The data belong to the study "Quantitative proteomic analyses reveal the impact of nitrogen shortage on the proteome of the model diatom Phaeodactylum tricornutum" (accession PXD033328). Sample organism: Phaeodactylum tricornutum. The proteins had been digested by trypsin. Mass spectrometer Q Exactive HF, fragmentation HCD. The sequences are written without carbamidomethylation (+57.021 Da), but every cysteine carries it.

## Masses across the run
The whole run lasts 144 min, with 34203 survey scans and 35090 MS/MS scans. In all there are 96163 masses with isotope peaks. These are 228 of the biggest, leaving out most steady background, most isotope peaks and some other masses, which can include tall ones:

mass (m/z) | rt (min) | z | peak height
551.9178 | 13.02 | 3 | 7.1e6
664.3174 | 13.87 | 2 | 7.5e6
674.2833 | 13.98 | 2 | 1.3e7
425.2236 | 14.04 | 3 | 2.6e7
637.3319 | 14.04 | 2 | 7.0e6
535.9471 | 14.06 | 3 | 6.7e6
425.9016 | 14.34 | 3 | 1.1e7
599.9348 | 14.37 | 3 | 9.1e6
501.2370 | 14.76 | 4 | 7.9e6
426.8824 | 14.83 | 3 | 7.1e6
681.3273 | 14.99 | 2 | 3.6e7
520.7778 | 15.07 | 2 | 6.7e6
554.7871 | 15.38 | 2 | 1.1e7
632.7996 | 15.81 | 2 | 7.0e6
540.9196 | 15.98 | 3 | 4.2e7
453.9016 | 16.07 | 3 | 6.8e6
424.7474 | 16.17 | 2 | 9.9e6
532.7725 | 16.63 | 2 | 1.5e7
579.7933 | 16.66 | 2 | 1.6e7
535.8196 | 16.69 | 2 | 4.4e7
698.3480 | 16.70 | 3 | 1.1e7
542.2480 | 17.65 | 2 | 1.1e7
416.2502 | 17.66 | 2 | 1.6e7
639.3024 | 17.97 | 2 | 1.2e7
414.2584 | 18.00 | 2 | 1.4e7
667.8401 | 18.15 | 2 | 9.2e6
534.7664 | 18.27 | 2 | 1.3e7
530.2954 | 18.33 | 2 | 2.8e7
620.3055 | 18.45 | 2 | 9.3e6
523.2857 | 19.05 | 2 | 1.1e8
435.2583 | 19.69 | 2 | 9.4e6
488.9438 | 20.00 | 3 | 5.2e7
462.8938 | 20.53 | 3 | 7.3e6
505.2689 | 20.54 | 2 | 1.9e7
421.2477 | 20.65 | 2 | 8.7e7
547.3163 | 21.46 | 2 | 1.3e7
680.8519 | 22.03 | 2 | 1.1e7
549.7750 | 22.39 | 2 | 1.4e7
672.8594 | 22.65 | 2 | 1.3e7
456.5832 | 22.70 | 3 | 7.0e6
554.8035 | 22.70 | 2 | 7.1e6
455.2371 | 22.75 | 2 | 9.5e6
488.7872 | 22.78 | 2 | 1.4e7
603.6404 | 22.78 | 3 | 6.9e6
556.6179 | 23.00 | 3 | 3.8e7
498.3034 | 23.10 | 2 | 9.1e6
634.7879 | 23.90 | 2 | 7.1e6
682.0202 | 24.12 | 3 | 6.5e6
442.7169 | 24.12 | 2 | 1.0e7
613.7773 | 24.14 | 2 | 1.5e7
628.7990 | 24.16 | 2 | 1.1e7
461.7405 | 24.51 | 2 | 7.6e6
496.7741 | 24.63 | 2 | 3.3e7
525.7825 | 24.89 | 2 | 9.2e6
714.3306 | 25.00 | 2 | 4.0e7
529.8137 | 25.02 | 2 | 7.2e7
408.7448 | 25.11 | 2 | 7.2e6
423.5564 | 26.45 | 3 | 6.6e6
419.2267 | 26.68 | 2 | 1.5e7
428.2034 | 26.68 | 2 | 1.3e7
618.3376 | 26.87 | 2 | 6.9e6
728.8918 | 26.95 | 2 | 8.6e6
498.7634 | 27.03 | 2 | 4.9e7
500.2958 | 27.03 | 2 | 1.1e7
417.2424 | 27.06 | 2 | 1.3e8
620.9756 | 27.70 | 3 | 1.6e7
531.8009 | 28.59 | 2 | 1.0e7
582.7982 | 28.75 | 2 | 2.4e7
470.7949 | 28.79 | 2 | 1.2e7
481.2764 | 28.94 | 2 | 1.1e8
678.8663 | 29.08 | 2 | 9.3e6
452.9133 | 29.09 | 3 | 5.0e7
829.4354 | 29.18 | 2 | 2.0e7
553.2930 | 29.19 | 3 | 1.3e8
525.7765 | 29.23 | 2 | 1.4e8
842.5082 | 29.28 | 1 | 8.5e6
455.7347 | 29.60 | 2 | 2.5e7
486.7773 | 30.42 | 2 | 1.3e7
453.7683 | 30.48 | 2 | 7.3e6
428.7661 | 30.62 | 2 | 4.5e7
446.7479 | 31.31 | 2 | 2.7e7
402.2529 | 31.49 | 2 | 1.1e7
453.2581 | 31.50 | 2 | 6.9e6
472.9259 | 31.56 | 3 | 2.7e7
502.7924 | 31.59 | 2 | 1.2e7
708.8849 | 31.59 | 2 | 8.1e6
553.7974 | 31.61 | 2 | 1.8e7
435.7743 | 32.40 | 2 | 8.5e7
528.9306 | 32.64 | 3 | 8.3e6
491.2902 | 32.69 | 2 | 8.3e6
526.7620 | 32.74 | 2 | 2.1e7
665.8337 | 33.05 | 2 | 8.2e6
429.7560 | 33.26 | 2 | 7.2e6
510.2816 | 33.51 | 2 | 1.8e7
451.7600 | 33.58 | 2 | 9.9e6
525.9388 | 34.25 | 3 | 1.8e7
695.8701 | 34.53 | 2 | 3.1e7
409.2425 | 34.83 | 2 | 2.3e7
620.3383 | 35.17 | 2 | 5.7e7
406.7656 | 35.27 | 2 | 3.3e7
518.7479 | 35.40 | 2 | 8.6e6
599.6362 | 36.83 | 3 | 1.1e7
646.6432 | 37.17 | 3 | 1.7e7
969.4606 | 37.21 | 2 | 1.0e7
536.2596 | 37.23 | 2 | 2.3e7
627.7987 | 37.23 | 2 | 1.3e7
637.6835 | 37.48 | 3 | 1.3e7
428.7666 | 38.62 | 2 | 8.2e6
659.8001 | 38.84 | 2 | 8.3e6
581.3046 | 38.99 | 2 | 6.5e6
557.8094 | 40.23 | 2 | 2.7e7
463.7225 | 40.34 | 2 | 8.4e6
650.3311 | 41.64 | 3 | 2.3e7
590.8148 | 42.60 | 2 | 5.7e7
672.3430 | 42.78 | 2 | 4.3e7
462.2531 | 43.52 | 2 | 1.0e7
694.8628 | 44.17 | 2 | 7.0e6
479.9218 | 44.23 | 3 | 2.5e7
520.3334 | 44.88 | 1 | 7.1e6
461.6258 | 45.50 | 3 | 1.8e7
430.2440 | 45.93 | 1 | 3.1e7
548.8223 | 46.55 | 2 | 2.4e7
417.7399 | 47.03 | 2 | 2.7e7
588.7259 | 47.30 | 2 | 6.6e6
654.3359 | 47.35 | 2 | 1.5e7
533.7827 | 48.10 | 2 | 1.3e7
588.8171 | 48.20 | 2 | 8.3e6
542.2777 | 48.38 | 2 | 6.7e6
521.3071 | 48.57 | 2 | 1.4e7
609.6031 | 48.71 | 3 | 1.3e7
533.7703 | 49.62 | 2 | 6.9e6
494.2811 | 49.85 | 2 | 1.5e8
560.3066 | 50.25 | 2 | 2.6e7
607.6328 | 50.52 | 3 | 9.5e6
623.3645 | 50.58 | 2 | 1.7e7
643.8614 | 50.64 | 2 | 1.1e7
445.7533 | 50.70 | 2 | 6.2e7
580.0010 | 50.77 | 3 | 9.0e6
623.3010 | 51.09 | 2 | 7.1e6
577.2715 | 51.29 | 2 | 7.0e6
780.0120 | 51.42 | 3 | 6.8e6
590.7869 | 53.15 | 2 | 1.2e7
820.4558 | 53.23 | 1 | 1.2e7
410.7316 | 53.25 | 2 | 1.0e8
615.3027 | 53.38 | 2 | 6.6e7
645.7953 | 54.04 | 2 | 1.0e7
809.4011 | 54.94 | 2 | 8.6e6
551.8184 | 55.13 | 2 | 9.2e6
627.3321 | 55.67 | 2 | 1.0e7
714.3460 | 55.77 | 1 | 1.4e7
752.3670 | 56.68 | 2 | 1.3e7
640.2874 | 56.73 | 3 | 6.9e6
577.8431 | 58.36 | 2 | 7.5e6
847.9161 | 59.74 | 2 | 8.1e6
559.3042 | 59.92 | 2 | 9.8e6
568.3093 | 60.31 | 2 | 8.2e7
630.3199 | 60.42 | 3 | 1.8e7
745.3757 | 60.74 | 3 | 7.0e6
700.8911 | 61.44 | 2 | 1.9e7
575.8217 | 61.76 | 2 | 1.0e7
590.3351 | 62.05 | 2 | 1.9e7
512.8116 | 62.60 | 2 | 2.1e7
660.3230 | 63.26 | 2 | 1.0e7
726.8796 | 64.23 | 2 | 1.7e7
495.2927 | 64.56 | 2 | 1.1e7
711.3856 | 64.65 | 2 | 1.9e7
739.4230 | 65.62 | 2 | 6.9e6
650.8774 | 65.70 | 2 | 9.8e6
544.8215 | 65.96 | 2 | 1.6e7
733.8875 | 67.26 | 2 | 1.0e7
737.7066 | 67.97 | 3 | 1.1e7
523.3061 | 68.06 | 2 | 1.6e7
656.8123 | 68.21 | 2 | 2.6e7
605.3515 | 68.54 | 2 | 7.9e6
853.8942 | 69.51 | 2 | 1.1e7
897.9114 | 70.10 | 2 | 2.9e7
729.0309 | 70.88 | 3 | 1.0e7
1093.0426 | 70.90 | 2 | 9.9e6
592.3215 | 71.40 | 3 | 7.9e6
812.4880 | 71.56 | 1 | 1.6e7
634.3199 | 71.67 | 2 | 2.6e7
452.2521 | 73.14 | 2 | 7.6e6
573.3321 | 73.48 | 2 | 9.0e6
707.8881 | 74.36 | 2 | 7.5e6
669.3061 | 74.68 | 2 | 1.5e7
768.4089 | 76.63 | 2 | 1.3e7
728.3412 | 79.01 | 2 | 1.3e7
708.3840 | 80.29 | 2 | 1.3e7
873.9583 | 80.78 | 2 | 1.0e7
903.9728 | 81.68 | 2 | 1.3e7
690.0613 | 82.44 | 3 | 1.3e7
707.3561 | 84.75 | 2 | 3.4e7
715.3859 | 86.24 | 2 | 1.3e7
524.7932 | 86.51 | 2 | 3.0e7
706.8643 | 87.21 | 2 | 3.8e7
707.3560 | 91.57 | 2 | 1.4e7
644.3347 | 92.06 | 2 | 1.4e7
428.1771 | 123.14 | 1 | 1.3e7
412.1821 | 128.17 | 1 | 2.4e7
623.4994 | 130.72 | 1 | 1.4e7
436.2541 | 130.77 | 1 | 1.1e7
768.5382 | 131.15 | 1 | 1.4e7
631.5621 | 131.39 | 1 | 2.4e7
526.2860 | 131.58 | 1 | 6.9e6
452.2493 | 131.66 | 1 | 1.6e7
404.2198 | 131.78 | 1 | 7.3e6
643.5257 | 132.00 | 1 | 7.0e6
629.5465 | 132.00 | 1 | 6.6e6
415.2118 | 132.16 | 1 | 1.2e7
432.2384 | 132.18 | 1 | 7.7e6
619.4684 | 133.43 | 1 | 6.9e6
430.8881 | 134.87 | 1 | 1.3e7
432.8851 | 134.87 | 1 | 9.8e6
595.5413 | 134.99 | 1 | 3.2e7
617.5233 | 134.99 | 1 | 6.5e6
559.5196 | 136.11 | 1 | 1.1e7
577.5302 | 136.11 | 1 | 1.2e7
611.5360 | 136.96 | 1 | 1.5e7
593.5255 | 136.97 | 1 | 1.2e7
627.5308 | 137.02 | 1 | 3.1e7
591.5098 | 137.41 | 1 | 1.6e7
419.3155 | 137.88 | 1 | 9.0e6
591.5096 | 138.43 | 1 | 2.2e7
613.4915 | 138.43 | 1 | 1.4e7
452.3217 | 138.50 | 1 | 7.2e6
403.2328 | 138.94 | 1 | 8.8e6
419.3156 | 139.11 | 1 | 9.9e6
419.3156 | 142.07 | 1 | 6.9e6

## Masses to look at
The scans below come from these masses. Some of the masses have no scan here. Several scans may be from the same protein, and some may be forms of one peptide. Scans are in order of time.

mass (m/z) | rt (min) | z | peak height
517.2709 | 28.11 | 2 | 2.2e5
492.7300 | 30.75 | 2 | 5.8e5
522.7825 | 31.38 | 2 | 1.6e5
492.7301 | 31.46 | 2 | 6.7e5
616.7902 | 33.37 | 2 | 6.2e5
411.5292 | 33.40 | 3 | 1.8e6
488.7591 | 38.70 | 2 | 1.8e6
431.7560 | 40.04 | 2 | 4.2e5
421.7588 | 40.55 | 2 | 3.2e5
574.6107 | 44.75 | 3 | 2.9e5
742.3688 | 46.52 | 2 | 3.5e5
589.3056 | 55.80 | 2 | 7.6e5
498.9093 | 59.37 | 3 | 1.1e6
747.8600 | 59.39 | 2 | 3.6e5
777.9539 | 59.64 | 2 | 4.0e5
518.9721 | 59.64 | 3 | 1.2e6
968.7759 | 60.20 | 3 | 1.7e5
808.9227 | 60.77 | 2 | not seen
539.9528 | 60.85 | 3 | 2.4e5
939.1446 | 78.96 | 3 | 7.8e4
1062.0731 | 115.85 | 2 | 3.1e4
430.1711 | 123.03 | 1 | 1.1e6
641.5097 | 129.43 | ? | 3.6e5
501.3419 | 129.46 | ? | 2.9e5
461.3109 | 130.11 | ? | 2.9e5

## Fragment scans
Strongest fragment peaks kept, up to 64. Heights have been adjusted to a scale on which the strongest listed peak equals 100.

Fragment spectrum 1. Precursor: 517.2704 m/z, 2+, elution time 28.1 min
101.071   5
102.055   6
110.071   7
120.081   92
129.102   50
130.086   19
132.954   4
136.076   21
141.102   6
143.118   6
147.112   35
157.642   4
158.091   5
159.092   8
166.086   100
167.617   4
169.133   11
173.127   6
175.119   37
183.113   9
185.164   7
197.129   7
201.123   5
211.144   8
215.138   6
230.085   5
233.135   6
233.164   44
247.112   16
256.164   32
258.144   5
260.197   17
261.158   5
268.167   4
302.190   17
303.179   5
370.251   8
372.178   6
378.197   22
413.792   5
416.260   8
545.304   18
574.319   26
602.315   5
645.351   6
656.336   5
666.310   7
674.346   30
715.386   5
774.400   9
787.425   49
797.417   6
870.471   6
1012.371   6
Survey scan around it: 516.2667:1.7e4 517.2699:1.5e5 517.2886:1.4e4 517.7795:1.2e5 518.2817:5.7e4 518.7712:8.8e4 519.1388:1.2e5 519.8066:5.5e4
Ranking: {"VM[+15.9949]IEELQR": "99%"}
Protein: BZIP domain-containing protein (PTTT1_LOCUS26156, A0A8J9SN82)
What each peak is:
175.119,y_1
303.179,y_2
416.260,y_3
545.304,y_4
674.346,y_5
787.425,y_6
247.112,b_2
158.091,y_1-NH3
656.336,y_5-H2O
870.471,y_7-CH4SO
183.113,b_2-CH4SO
372.178,IEE internal
101.071,immonium Q
102.055,immonium E

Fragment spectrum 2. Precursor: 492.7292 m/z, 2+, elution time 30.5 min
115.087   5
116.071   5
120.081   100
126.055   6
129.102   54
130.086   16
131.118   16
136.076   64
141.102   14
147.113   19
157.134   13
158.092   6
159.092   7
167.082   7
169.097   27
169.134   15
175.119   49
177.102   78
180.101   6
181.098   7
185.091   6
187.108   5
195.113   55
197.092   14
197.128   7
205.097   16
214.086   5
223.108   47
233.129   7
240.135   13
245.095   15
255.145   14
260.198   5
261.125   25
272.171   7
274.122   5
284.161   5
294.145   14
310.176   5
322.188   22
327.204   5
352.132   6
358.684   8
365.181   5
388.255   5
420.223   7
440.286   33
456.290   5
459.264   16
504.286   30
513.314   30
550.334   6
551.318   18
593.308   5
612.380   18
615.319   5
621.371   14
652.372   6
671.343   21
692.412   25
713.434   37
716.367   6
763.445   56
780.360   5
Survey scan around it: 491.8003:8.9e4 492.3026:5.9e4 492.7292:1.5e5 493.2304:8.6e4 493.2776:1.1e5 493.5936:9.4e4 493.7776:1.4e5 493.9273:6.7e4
Ranking: {"GFM[+15.9949]EPM[+15.9949]LK": "99%"}
Protein: RmlD-like substrate binding domain-containing protein (PHATRDRAFT_23281, B7GAV2)
What each peak is:
147.113,y_1
260.198,y_2
504.286,y_4
780.360,y_6
205.097,b_2
352.132,b_3
129.102,y_1-H2O
130.086,y_1-NH3
440.286,y_4-CH4SO
615.319,y_5-H2O
716.367,y_6-CH4SO
177.102,a_2
120.081,immonium F

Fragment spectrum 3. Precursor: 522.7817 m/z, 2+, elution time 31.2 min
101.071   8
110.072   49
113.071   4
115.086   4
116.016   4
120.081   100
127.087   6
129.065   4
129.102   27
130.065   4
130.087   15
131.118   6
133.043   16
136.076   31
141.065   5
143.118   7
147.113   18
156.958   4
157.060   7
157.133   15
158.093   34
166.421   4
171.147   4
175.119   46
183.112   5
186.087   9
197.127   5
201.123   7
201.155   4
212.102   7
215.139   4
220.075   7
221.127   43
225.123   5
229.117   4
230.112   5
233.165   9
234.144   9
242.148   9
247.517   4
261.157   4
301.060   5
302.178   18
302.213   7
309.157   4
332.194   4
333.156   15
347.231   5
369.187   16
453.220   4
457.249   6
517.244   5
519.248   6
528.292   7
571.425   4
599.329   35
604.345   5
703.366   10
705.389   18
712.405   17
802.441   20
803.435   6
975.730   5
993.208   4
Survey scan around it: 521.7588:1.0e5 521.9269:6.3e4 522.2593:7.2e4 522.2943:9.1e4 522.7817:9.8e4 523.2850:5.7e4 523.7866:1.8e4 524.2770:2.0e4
Ranking: {"NAFLAAAPNR": "99%"}
Protein: NAD(P)-binding domain-containing protein (PTTT1_LOCUS48034, A0A8J9X9E9)
What each peak is:
175.119,y_1
457.249,y_4
528.292,y_5
599.329,y_6
712.405,y_7
186.087,b_2
333.156,b_3
369.187,y_3-NH3
158.093,a_2
332.194,AFL internal
120.081,immonium F

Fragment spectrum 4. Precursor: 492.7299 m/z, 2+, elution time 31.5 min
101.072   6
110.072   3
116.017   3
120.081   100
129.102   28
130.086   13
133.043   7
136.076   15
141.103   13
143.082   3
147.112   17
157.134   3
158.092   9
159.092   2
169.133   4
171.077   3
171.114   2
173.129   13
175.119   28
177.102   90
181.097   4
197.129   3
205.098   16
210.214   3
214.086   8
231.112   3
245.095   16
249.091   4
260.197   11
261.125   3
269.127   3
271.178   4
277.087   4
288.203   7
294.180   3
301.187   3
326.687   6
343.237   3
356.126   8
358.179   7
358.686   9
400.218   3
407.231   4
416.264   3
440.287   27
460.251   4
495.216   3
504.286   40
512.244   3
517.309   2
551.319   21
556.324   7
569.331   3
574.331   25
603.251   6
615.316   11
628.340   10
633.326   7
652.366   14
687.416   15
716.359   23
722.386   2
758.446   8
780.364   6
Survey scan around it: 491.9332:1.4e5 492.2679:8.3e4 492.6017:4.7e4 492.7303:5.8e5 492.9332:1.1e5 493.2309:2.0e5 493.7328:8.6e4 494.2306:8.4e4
Same precursor as scan 2. Recurring here: that scan's b_2, y_1, y_2, y_4 and y_6.
Ranking: {"GFM[+15.9949]EPM[+15.9949]LK": "99%"}
Protein: RmlD-like substrate binding domain-containing protein (PHATRDRAFT_23281, B7GAV2)
What each peak is:
147.112,y_1
260.197,y_2
407.231,y_3
504.286,y_4
633.326,y_5
780.364,y_6
205.098,b_2
129.102,y_1-H2O
130.086,y_1-NH3
343.237,y_3-CH4SO
440.287,y_4-CH4SO
569.331,y_5-CH4SO
615.316,y_5-H2O
177.102,a_2
245.095,PM[+15.9949] internal
249.091,M[+15.9949]E-CO internal
261.125,M[+15.9949]L internal
277.087,M[+15.9949]E internal
358.179,PM[+15.9949]L internal
120.081,immonium F

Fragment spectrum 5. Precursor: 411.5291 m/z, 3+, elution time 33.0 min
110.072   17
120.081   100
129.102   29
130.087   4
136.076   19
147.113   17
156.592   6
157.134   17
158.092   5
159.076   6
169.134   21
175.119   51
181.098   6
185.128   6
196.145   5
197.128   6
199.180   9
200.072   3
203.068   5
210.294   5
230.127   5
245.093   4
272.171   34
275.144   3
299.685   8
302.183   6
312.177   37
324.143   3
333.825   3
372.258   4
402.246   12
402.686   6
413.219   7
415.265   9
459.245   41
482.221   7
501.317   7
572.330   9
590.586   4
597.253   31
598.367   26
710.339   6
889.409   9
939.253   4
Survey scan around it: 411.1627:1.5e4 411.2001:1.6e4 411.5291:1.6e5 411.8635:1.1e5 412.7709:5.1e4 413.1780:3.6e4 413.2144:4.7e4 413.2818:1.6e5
Ranking: {"M[+15.9949]PVSDDLFHR": "99%"}
Protein: RmlD-like substrate binding domain-containing protein (PHATRDRAFT_23281, B7GAV2)
What each peak is:
175.119,y_1
312.177,y_2
156.592,y_2^2
459.245,y_3
230.127,y_3^2
572.330,y_4
889.409,y_7
245.093,b_2
158.092,y_1-NH3
181.098,b_2-CH4SO
482.221,b_5-CH4SO
597.253,b_6-CH4SO
710.339,b_7-CH4SO
169.134,PV-CO internal
197.128,PV internal
203.068,SD internal
110.072,immonium H
120.081,immonium F

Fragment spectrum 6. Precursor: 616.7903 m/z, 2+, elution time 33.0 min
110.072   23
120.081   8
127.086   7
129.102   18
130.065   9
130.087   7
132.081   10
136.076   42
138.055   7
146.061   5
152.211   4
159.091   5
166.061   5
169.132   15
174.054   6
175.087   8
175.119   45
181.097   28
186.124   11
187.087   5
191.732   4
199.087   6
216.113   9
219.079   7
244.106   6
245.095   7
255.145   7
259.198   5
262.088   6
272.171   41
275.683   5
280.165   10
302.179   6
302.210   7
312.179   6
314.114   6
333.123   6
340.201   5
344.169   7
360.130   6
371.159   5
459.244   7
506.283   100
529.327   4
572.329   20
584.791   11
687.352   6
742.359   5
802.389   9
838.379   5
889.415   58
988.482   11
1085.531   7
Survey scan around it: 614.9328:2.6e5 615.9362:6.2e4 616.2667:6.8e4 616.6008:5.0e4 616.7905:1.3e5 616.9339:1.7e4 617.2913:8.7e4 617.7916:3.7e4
The same neutral mass as scan 5, in a different charge state and at about the same time. The peaks in common include scan 5's b_2, y_1, y_2, y_3, y_4 and y_7.
Ranking: {"M[+15.9949]PVSDDLFHR": "99%"}
Protein: RmlD-like substrate binding domain-containing protein (PHATRDRAFT_23281, B7GAV2)
What each peak is:
175.119,y_1
312.179,y_2
459.244,y_3
572.329,y_4
687.352,y_5
802.389,y_6
889.415,y_7
988.482,y_8
1085.531,y_9
245.095,b_2
344.169,b_3
181.097,b_2-CH4SO
280.165,b_3-CH4SO
584.791,precursor-CH4SO^2
110.072,immonium H
120.081,immonium F

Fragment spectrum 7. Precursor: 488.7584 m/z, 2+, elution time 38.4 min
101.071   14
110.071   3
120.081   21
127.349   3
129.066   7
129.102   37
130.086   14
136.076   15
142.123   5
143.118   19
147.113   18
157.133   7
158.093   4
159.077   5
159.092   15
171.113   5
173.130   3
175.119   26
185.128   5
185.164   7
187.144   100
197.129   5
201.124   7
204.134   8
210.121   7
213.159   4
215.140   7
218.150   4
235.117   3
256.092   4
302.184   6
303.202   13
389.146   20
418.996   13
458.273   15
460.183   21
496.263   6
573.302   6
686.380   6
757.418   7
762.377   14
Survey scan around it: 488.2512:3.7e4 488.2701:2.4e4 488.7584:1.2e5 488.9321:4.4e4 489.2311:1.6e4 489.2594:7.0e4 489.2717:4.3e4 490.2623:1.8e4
Ranking: {"TISDWAVGK": "95%"}
Protein: Uncharacterized protein (PHATRDRAFT_37959, B7G4J1)
What each peak is:
147.113,y_1
204.134,y_2
303.202,y_3
762.377,y_7
215.140,b_2
129.102,y_1-H2O
130.086,y_1-NH3
197.129,b_2-H2O
187.144,a_2
389.146,SDW internal
460.183,SDWA internal
159.092,immonium W

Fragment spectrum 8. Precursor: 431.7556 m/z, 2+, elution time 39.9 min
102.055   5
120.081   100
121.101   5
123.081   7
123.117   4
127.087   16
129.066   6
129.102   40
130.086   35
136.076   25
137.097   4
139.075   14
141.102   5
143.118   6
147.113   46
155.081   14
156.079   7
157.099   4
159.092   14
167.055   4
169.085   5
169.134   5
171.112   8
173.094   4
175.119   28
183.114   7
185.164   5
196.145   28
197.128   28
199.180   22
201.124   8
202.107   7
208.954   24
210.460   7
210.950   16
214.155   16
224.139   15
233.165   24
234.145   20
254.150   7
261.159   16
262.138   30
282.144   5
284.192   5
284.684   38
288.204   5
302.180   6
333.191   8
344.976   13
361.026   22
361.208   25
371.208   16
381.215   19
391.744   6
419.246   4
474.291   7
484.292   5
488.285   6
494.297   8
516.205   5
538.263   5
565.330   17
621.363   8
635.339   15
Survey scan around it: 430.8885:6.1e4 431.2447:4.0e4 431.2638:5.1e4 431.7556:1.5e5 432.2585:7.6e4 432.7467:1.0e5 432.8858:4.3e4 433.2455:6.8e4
Ranking: {"QIFIVDK": "98%"}
Protein: Uncharacterized protein (PTTT1_LOCUS21954, A0A8J9S4T6)
What each peak is:
147.113,y_1
262.138,y_2
361.208,y_3
474.291,y_4
621.363,y_5
129.102,y_1-H2O
130.086,y_1-NH3
302.180,y_5-H2O^2
224.139,b_2-H2O
371.208,b_3-H2O
484.292,b_4-H2O
214.155,a_2
120.081,immonium F

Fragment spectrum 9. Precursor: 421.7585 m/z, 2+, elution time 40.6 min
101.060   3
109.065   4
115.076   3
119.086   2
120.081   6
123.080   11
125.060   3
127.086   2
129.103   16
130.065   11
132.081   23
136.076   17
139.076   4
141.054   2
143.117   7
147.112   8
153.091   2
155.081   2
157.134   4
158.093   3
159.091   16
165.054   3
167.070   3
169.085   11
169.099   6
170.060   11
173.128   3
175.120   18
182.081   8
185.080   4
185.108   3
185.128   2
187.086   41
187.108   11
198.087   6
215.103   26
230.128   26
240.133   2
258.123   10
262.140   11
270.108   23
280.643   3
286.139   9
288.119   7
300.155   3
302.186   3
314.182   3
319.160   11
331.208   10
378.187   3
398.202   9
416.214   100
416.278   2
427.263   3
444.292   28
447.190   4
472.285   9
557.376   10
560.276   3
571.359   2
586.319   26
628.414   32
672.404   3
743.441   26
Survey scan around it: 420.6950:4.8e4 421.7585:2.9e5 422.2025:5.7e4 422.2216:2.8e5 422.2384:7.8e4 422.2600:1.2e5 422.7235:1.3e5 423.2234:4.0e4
Ranking: {"VDALLGVR": "99%"}
Protein: RCC1-like domain-containing protein (PTTT1_LOCUS22783, A0A8J9T5N1)
What each peak is:
175.120,y_1
331.208,y_3
444.292,y_4
557.376,y_5
628.414,y_6
743.441,y_7
215.103,b_2
286.139,b_3
158.093,y_1-NH3
314.182,y_3-NH3
427.263,y_4-NH3
187.108,a_2
300.155,DAL internal

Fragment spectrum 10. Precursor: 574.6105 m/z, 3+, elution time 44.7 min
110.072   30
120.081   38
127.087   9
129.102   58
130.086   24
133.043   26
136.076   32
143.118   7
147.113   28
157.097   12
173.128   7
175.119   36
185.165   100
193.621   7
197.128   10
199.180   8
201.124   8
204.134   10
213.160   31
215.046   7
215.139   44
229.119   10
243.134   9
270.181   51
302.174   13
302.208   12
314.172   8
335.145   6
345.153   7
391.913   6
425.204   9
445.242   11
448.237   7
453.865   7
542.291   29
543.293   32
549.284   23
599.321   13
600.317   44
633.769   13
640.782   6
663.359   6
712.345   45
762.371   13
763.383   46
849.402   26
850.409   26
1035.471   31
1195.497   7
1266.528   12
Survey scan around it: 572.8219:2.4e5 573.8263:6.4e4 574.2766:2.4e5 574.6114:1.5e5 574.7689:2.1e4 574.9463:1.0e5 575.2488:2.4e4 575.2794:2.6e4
Ranking: {"IVELACGEHYTLCR as its M+1 isotope": "99%"}
Protein: RCC1-like domain-containing protein (PTTT1_LOCUS22783, A0A8J9T5N1)
What each peak is:
175.119,y_1
335.145,y_2
448.237,y_3
549.284,y_4
712.345,y_5
849.402,y_6
425.204,y_6^2
1035.471,y_8
1195.497,y_9
1266.528,y_10
633.769,y_10^2
213.160,b_2
185.165,a_2
314.172,ELA internal
110.072,immonium H
133.043,immonium C(cam)
136.076,immonium Y
850.409,y_6 iso1

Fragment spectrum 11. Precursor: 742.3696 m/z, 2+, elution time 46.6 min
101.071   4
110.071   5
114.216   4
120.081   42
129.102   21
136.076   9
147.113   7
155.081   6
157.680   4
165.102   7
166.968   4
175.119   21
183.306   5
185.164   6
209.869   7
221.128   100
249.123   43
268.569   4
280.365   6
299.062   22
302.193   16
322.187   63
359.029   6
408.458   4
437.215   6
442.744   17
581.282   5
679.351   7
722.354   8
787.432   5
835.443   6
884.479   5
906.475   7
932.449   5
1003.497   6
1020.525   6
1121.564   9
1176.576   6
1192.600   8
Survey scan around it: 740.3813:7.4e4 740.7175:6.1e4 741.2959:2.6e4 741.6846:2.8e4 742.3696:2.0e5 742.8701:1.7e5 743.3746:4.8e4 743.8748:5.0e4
Ranking: none found

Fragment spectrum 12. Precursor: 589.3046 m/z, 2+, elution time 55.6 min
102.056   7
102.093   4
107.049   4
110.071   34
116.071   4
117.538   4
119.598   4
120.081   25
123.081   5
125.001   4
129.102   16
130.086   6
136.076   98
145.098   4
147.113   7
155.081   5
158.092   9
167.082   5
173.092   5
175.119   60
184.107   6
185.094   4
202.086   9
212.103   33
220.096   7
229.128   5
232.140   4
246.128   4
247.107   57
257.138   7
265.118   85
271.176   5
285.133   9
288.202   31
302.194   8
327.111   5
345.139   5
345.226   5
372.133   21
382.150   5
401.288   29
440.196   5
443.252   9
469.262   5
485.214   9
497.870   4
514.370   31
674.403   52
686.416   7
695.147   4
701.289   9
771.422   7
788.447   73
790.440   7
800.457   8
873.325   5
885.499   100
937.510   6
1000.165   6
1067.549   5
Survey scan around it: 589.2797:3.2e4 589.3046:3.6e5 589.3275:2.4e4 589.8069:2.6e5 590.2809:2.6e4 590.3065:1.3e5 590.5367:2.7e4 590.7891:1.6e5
Ranking: {"EYPNCLILR": "99%"}
Protein: RmlD-like substrate binding domain-containing protein (PHATRDRAFT_23281, B7GAV2)
What each peak is:
175.119,y_1
288.202,y_2
401.288,y_3
514.370,y_4
674.403,y_5
788.447,y_6
885.499,y_7
443.252,y_7^2
158.092,y_1-NH3
271.176,y_2-NH3
771.422,y_6-NH3
102.056,a_1
265.118,a_2
184.107,PN-CO internal
212.103,PN internal
372.133,PNC internal
136.076,immonium Y

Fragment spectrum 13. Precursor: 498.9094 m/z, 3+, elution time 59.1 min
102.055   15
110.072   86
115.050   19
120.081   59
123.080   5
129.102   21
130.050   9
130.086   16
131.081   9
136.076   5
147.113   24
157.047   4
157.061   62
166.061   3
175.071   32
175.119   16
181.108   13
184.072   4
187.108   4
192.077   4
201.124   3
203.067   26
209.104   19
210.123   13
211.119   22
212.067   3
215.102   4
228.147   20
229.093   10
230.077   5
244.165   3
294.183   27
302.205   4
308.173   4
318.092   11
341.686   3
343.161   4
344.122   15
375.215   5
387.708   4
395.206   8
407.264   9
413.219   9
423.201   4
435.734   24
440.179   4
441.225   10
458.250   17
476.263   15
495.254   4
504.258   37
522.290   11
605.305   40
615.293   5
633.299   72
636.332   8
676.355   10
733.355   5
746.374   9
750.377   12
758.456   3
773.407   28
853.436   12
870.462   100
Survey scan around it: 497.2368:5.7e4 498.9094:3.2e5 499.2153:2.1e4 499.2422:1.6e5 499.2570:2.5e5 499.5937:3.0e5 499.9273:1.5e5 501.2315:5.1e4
Ranking: {"SDDVAHPPAFPWR": "99%"}
Protein: Cytochrome c domain-containing protein (PTTT1_LOCUS52094, A0A8J9SJG0)
What each peak is:
175.119,y_1
458.250,y_3
676.355,y_5
773.407,y_6
870.462,y_7
435.734,y_7^2
504.258,y_8^2
203.067,b_2
318.092,b_3
441.225,y_3-NH3
853.436,y_7-NH3
175.071,a_2
181.108,AH-CO internal
187.108,DV-CO internal
209.104,AH internal
215.102,DV internal
308.173,VAH internal
413.219,PPAF internal
423.201,DVAH internal
110.072,immonium H
120.081,immonium F

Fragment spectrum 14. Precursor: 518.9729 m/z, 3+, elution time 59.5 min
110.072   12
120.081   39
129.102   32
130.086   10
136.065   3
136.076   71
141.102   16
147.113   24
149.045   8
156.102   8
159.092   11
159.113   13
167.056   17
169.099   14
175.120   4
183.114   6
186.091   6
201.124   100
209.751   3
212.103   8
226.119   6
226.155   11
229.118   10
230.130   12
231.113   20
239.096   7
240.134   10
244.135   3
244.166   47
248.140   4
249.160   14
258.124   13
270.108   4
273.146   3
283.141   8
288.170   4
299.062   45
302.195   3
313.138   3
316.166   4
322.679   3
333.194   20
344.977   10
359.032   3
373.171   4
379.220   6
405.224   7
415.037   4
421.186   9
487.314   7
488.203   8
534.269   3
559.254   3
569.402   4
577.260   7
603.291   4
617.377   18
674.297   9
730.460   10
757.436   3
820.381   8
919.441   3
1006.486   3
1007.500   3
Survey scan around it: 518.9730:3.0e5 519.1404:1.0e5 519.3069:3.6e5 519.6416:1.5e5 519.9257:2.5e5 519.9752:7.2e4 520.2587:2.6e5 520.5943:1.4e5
Ranking: {"DINPAAPAHVLVIPK": "90%"}
Protein: HIT domain-containing protein (PTTT1_LOCUS40419, A0A8J9SCT8)
What each peak is:
147.113,y_1
244.166,y_2
569.402,y_5
487.314,y_9^2
229.118,b_2
129.102,y_1-H2O
130.086,y_1-NH3
226.155,y_2-H2O
201.124,a_2
240.134,PAA internal
283.141,NPA internal
405.224,PAHV internal
617.377,PAHVLV internal
110.072,immonium H

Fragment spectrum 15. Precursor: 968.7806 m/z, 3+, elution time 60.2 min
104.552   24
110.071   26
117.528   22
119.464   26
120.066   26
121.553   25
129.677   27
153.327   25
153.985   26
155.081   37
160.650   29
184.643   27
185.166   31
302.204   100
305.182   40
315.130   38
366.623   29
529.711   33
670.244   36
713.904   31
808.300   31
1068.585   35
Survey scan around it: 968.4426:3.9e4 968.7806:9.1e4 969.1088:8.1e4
Ranking: none found

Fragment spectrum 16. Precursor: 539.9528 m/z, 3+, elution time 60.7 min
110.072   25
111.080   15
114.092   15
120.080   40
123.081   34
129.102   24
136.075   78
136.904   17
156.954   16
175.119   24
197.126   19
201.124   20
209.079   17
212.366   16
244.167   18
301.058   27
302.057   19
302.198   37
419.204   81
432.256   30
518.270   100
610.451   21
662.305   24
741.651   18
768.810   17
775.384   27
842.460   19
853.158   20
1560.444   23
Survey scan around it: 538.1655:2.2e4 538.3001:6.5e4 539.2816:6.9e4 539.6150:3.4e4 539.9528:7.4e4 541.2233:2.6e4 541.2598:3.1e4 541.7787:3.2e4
Ranking: {"RFDVPVQIDDVASR as its M+1 isotope": "90%"}
Protein: RCC1-like domain-containing protein (PTTT1_LOCUS22783, A0A8J9T5N1)
What each peak is:
175.119,y_1
432.256,y_4
662.305,y_6
775.384,y_7
419.204,b_3
518.270,b_4
842.460,b_7
197.126,VP internal
120.080,immonium F

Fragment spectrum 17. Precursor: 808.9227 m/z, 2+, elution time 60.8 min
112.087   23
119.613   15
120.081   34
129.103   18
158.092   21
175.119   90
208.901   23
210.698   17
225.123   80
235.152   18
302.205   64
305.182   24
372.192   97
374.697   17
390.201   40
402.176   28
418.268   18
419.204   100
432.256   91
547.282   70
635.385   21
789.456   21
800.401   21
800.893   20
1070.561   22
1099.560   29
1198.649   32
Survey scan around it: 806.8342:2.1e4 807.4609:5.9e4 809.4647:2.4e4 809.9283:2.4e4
Ranking: {"RFDVPVQIDDVASR": "90%"}
Protein: RCC1-like domain-containing protein (PTTT1_LOCUS22783, A0A8J9T5N1)
What each peak is:
175.119,y_1
432.256,y_4
547.282,y_5
1198.649,y_11
419.204,b_3
1070.561,b_9
158.092,y_1-NH3
402.176,b_3-NH3
800.401,precursor-NH3^2
112.087,immonium R-NH3
120.081,immonium F

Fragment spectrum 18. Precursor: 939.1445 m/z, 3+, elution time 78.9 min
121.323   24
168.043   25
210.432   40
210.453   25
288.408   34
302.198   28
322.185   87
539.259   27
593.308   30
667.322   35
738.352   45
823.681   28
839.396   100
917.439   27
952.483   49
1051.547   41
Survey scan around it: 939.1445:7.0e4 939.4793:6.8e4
Ranking: {"QAQVGEAHLTVLTTEGEVLTAGAGSYGR": "60%", "something else": "40%"}
Protein: RCC1-like domain-containing protein (PTTT1_LOCUS22783, A0A8J9T5N1), if the peptide is right
What each peak is:
539.259,y_5
667.322,y_7
738.352,y_8
839.396,y_9
952.483,y_10
1051.547,y_11
917.439,b_9-NH3
322.185,AHL internal

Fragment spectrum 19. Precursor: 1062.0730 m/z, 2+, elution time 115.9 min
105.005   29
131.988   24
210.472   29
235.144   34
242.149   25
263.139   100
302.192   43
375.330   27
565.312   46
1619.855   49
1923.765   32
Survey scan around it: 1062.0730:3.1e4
Ranking: {"YVLQPTLVTSLVEDGVYAR": "60%", "something else": "40%"}
Protein: RCC1-like domain-containing protein (PTTT1_LOCUS22783, A0A8J9T5N1), if the peptide is right
What each peak is:
565.312,y_5
1619.855,y_15
263.139,b_2
235.144,a_2
242.149,LQ internal

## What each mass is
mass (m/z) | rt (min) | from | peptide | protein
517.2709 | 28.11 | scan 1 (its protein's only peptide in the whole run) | VM[+15.9949]IEELQR | BZIP domain-containing protein (A0A8J9SN82) (rests on one peptide)
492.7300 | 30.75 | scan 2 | GFM[+15.9949]EPM[+15.9949]LK | RmlD-like substrate binding domain-containing protein (B7GAV2)
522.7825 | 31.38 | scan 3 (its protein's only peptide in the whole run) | NAFLAAAPNR | NAD(P)-binding domain-containing protein (A0A8J9X9E9) (rests on one peptide)
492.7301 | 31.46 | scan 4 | GFM[+15.9949]EPM[+15.9949]LK | RmlD-like substrate binding domain-containing protein (B7GAV2)
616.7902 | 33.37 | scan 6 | M[+15.9949]PVSDDLFHR | RmlD-like substrate binding domain-containing protein (B7GAV2)
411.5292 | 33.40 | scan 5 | M[+15.9949]PVSDDLFHR | RmlD-like substrate binding domain-containing protein (B7GAV2)
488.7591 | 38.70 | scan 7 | TISDWAVGK | Uncharacterized protein (B7G4J1)
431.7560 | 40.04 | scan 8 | QIFIVDK | Uncharacterized protein (A0A8J9S4T6)
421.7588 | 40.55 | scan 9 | VDALLGVR | RCC1-like domain-containing protein (A0A8J9T5N1)
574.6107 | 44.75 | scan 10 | IVELACGEHYTLCR as its M+1 isotope | RCC1-like domain-containing protein (A0A8J9T5N1)
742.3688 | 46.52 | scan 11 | unlabelled | -
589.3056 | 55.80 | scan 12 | EYPNCLILR | RmlD-like substrate binding domain-containing protein (B7GAV2)
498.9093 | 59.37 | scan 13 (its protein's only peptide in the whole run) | SDDVAHPPAFPWR | Cytochrome c domain-containing protein (A0A8J9SJG0) (rests on one peptide)
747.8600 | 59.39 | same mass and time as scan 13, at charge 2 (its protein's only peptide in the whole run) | SDDVAHPPAFPWR | Cytochrome c domain-containing protein (A0A8J9SJG0) (rests on one peptide)
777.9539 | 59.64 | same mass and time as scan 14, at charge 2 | DINPAAPAHVLVIPK | HIT domain-containing protein (A0A8J9SCT8)
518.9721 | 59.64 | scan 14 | DINPAAPAHVLVIPK | HIT domain-containing protein (A0A8J9SCT8)
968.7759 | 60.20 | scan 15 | unlabelled | -
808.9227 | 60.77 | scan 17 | RFDVPVQIDDVASR | RCC1-like domain-containing protein (A0A8J9T5N1)
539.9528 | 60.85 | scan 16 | RFDVPVQIDDVASR as its M+1 isotope | RCC1-like domain-containing protein (A0A8J9T5N1)
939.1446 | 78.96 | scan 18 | QAQVGEAHLTVLTTEGEVLTAGAGSYGR (uncertain) | RCC1-like domain-containing protein (A0A8J9T5N1), if the peptide is right
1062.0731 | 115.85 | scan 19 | YVLQPTLVTSLVEDGVYAR (uncertain) | RCC1-like domain-containing protein (A0A8J9T5N1), if the peptide is right
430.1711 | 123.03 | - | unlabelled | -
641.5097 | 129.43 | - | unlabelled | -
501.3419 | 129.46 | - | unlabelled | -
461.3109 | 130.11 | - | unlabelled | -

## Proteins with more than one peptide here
- Scans 2, 4, 5, 6 and 12: 3 peptides of RmlD-like substrate binding domain-containing protein (PHATRDRAFT_23281, B7GAV2). These scans cover residues 139-155 and 158-167 of its 319 residues.
- Scans 9, 10, 16 and 17: 3 peptides of RCC1-like domain-containing protein (PTTT1_LOCUS22783, A0A8J9T5N1). These scans cover residues 22-35 and 310-331 of its 394 residues. Scans 18 and 19 may belong here too.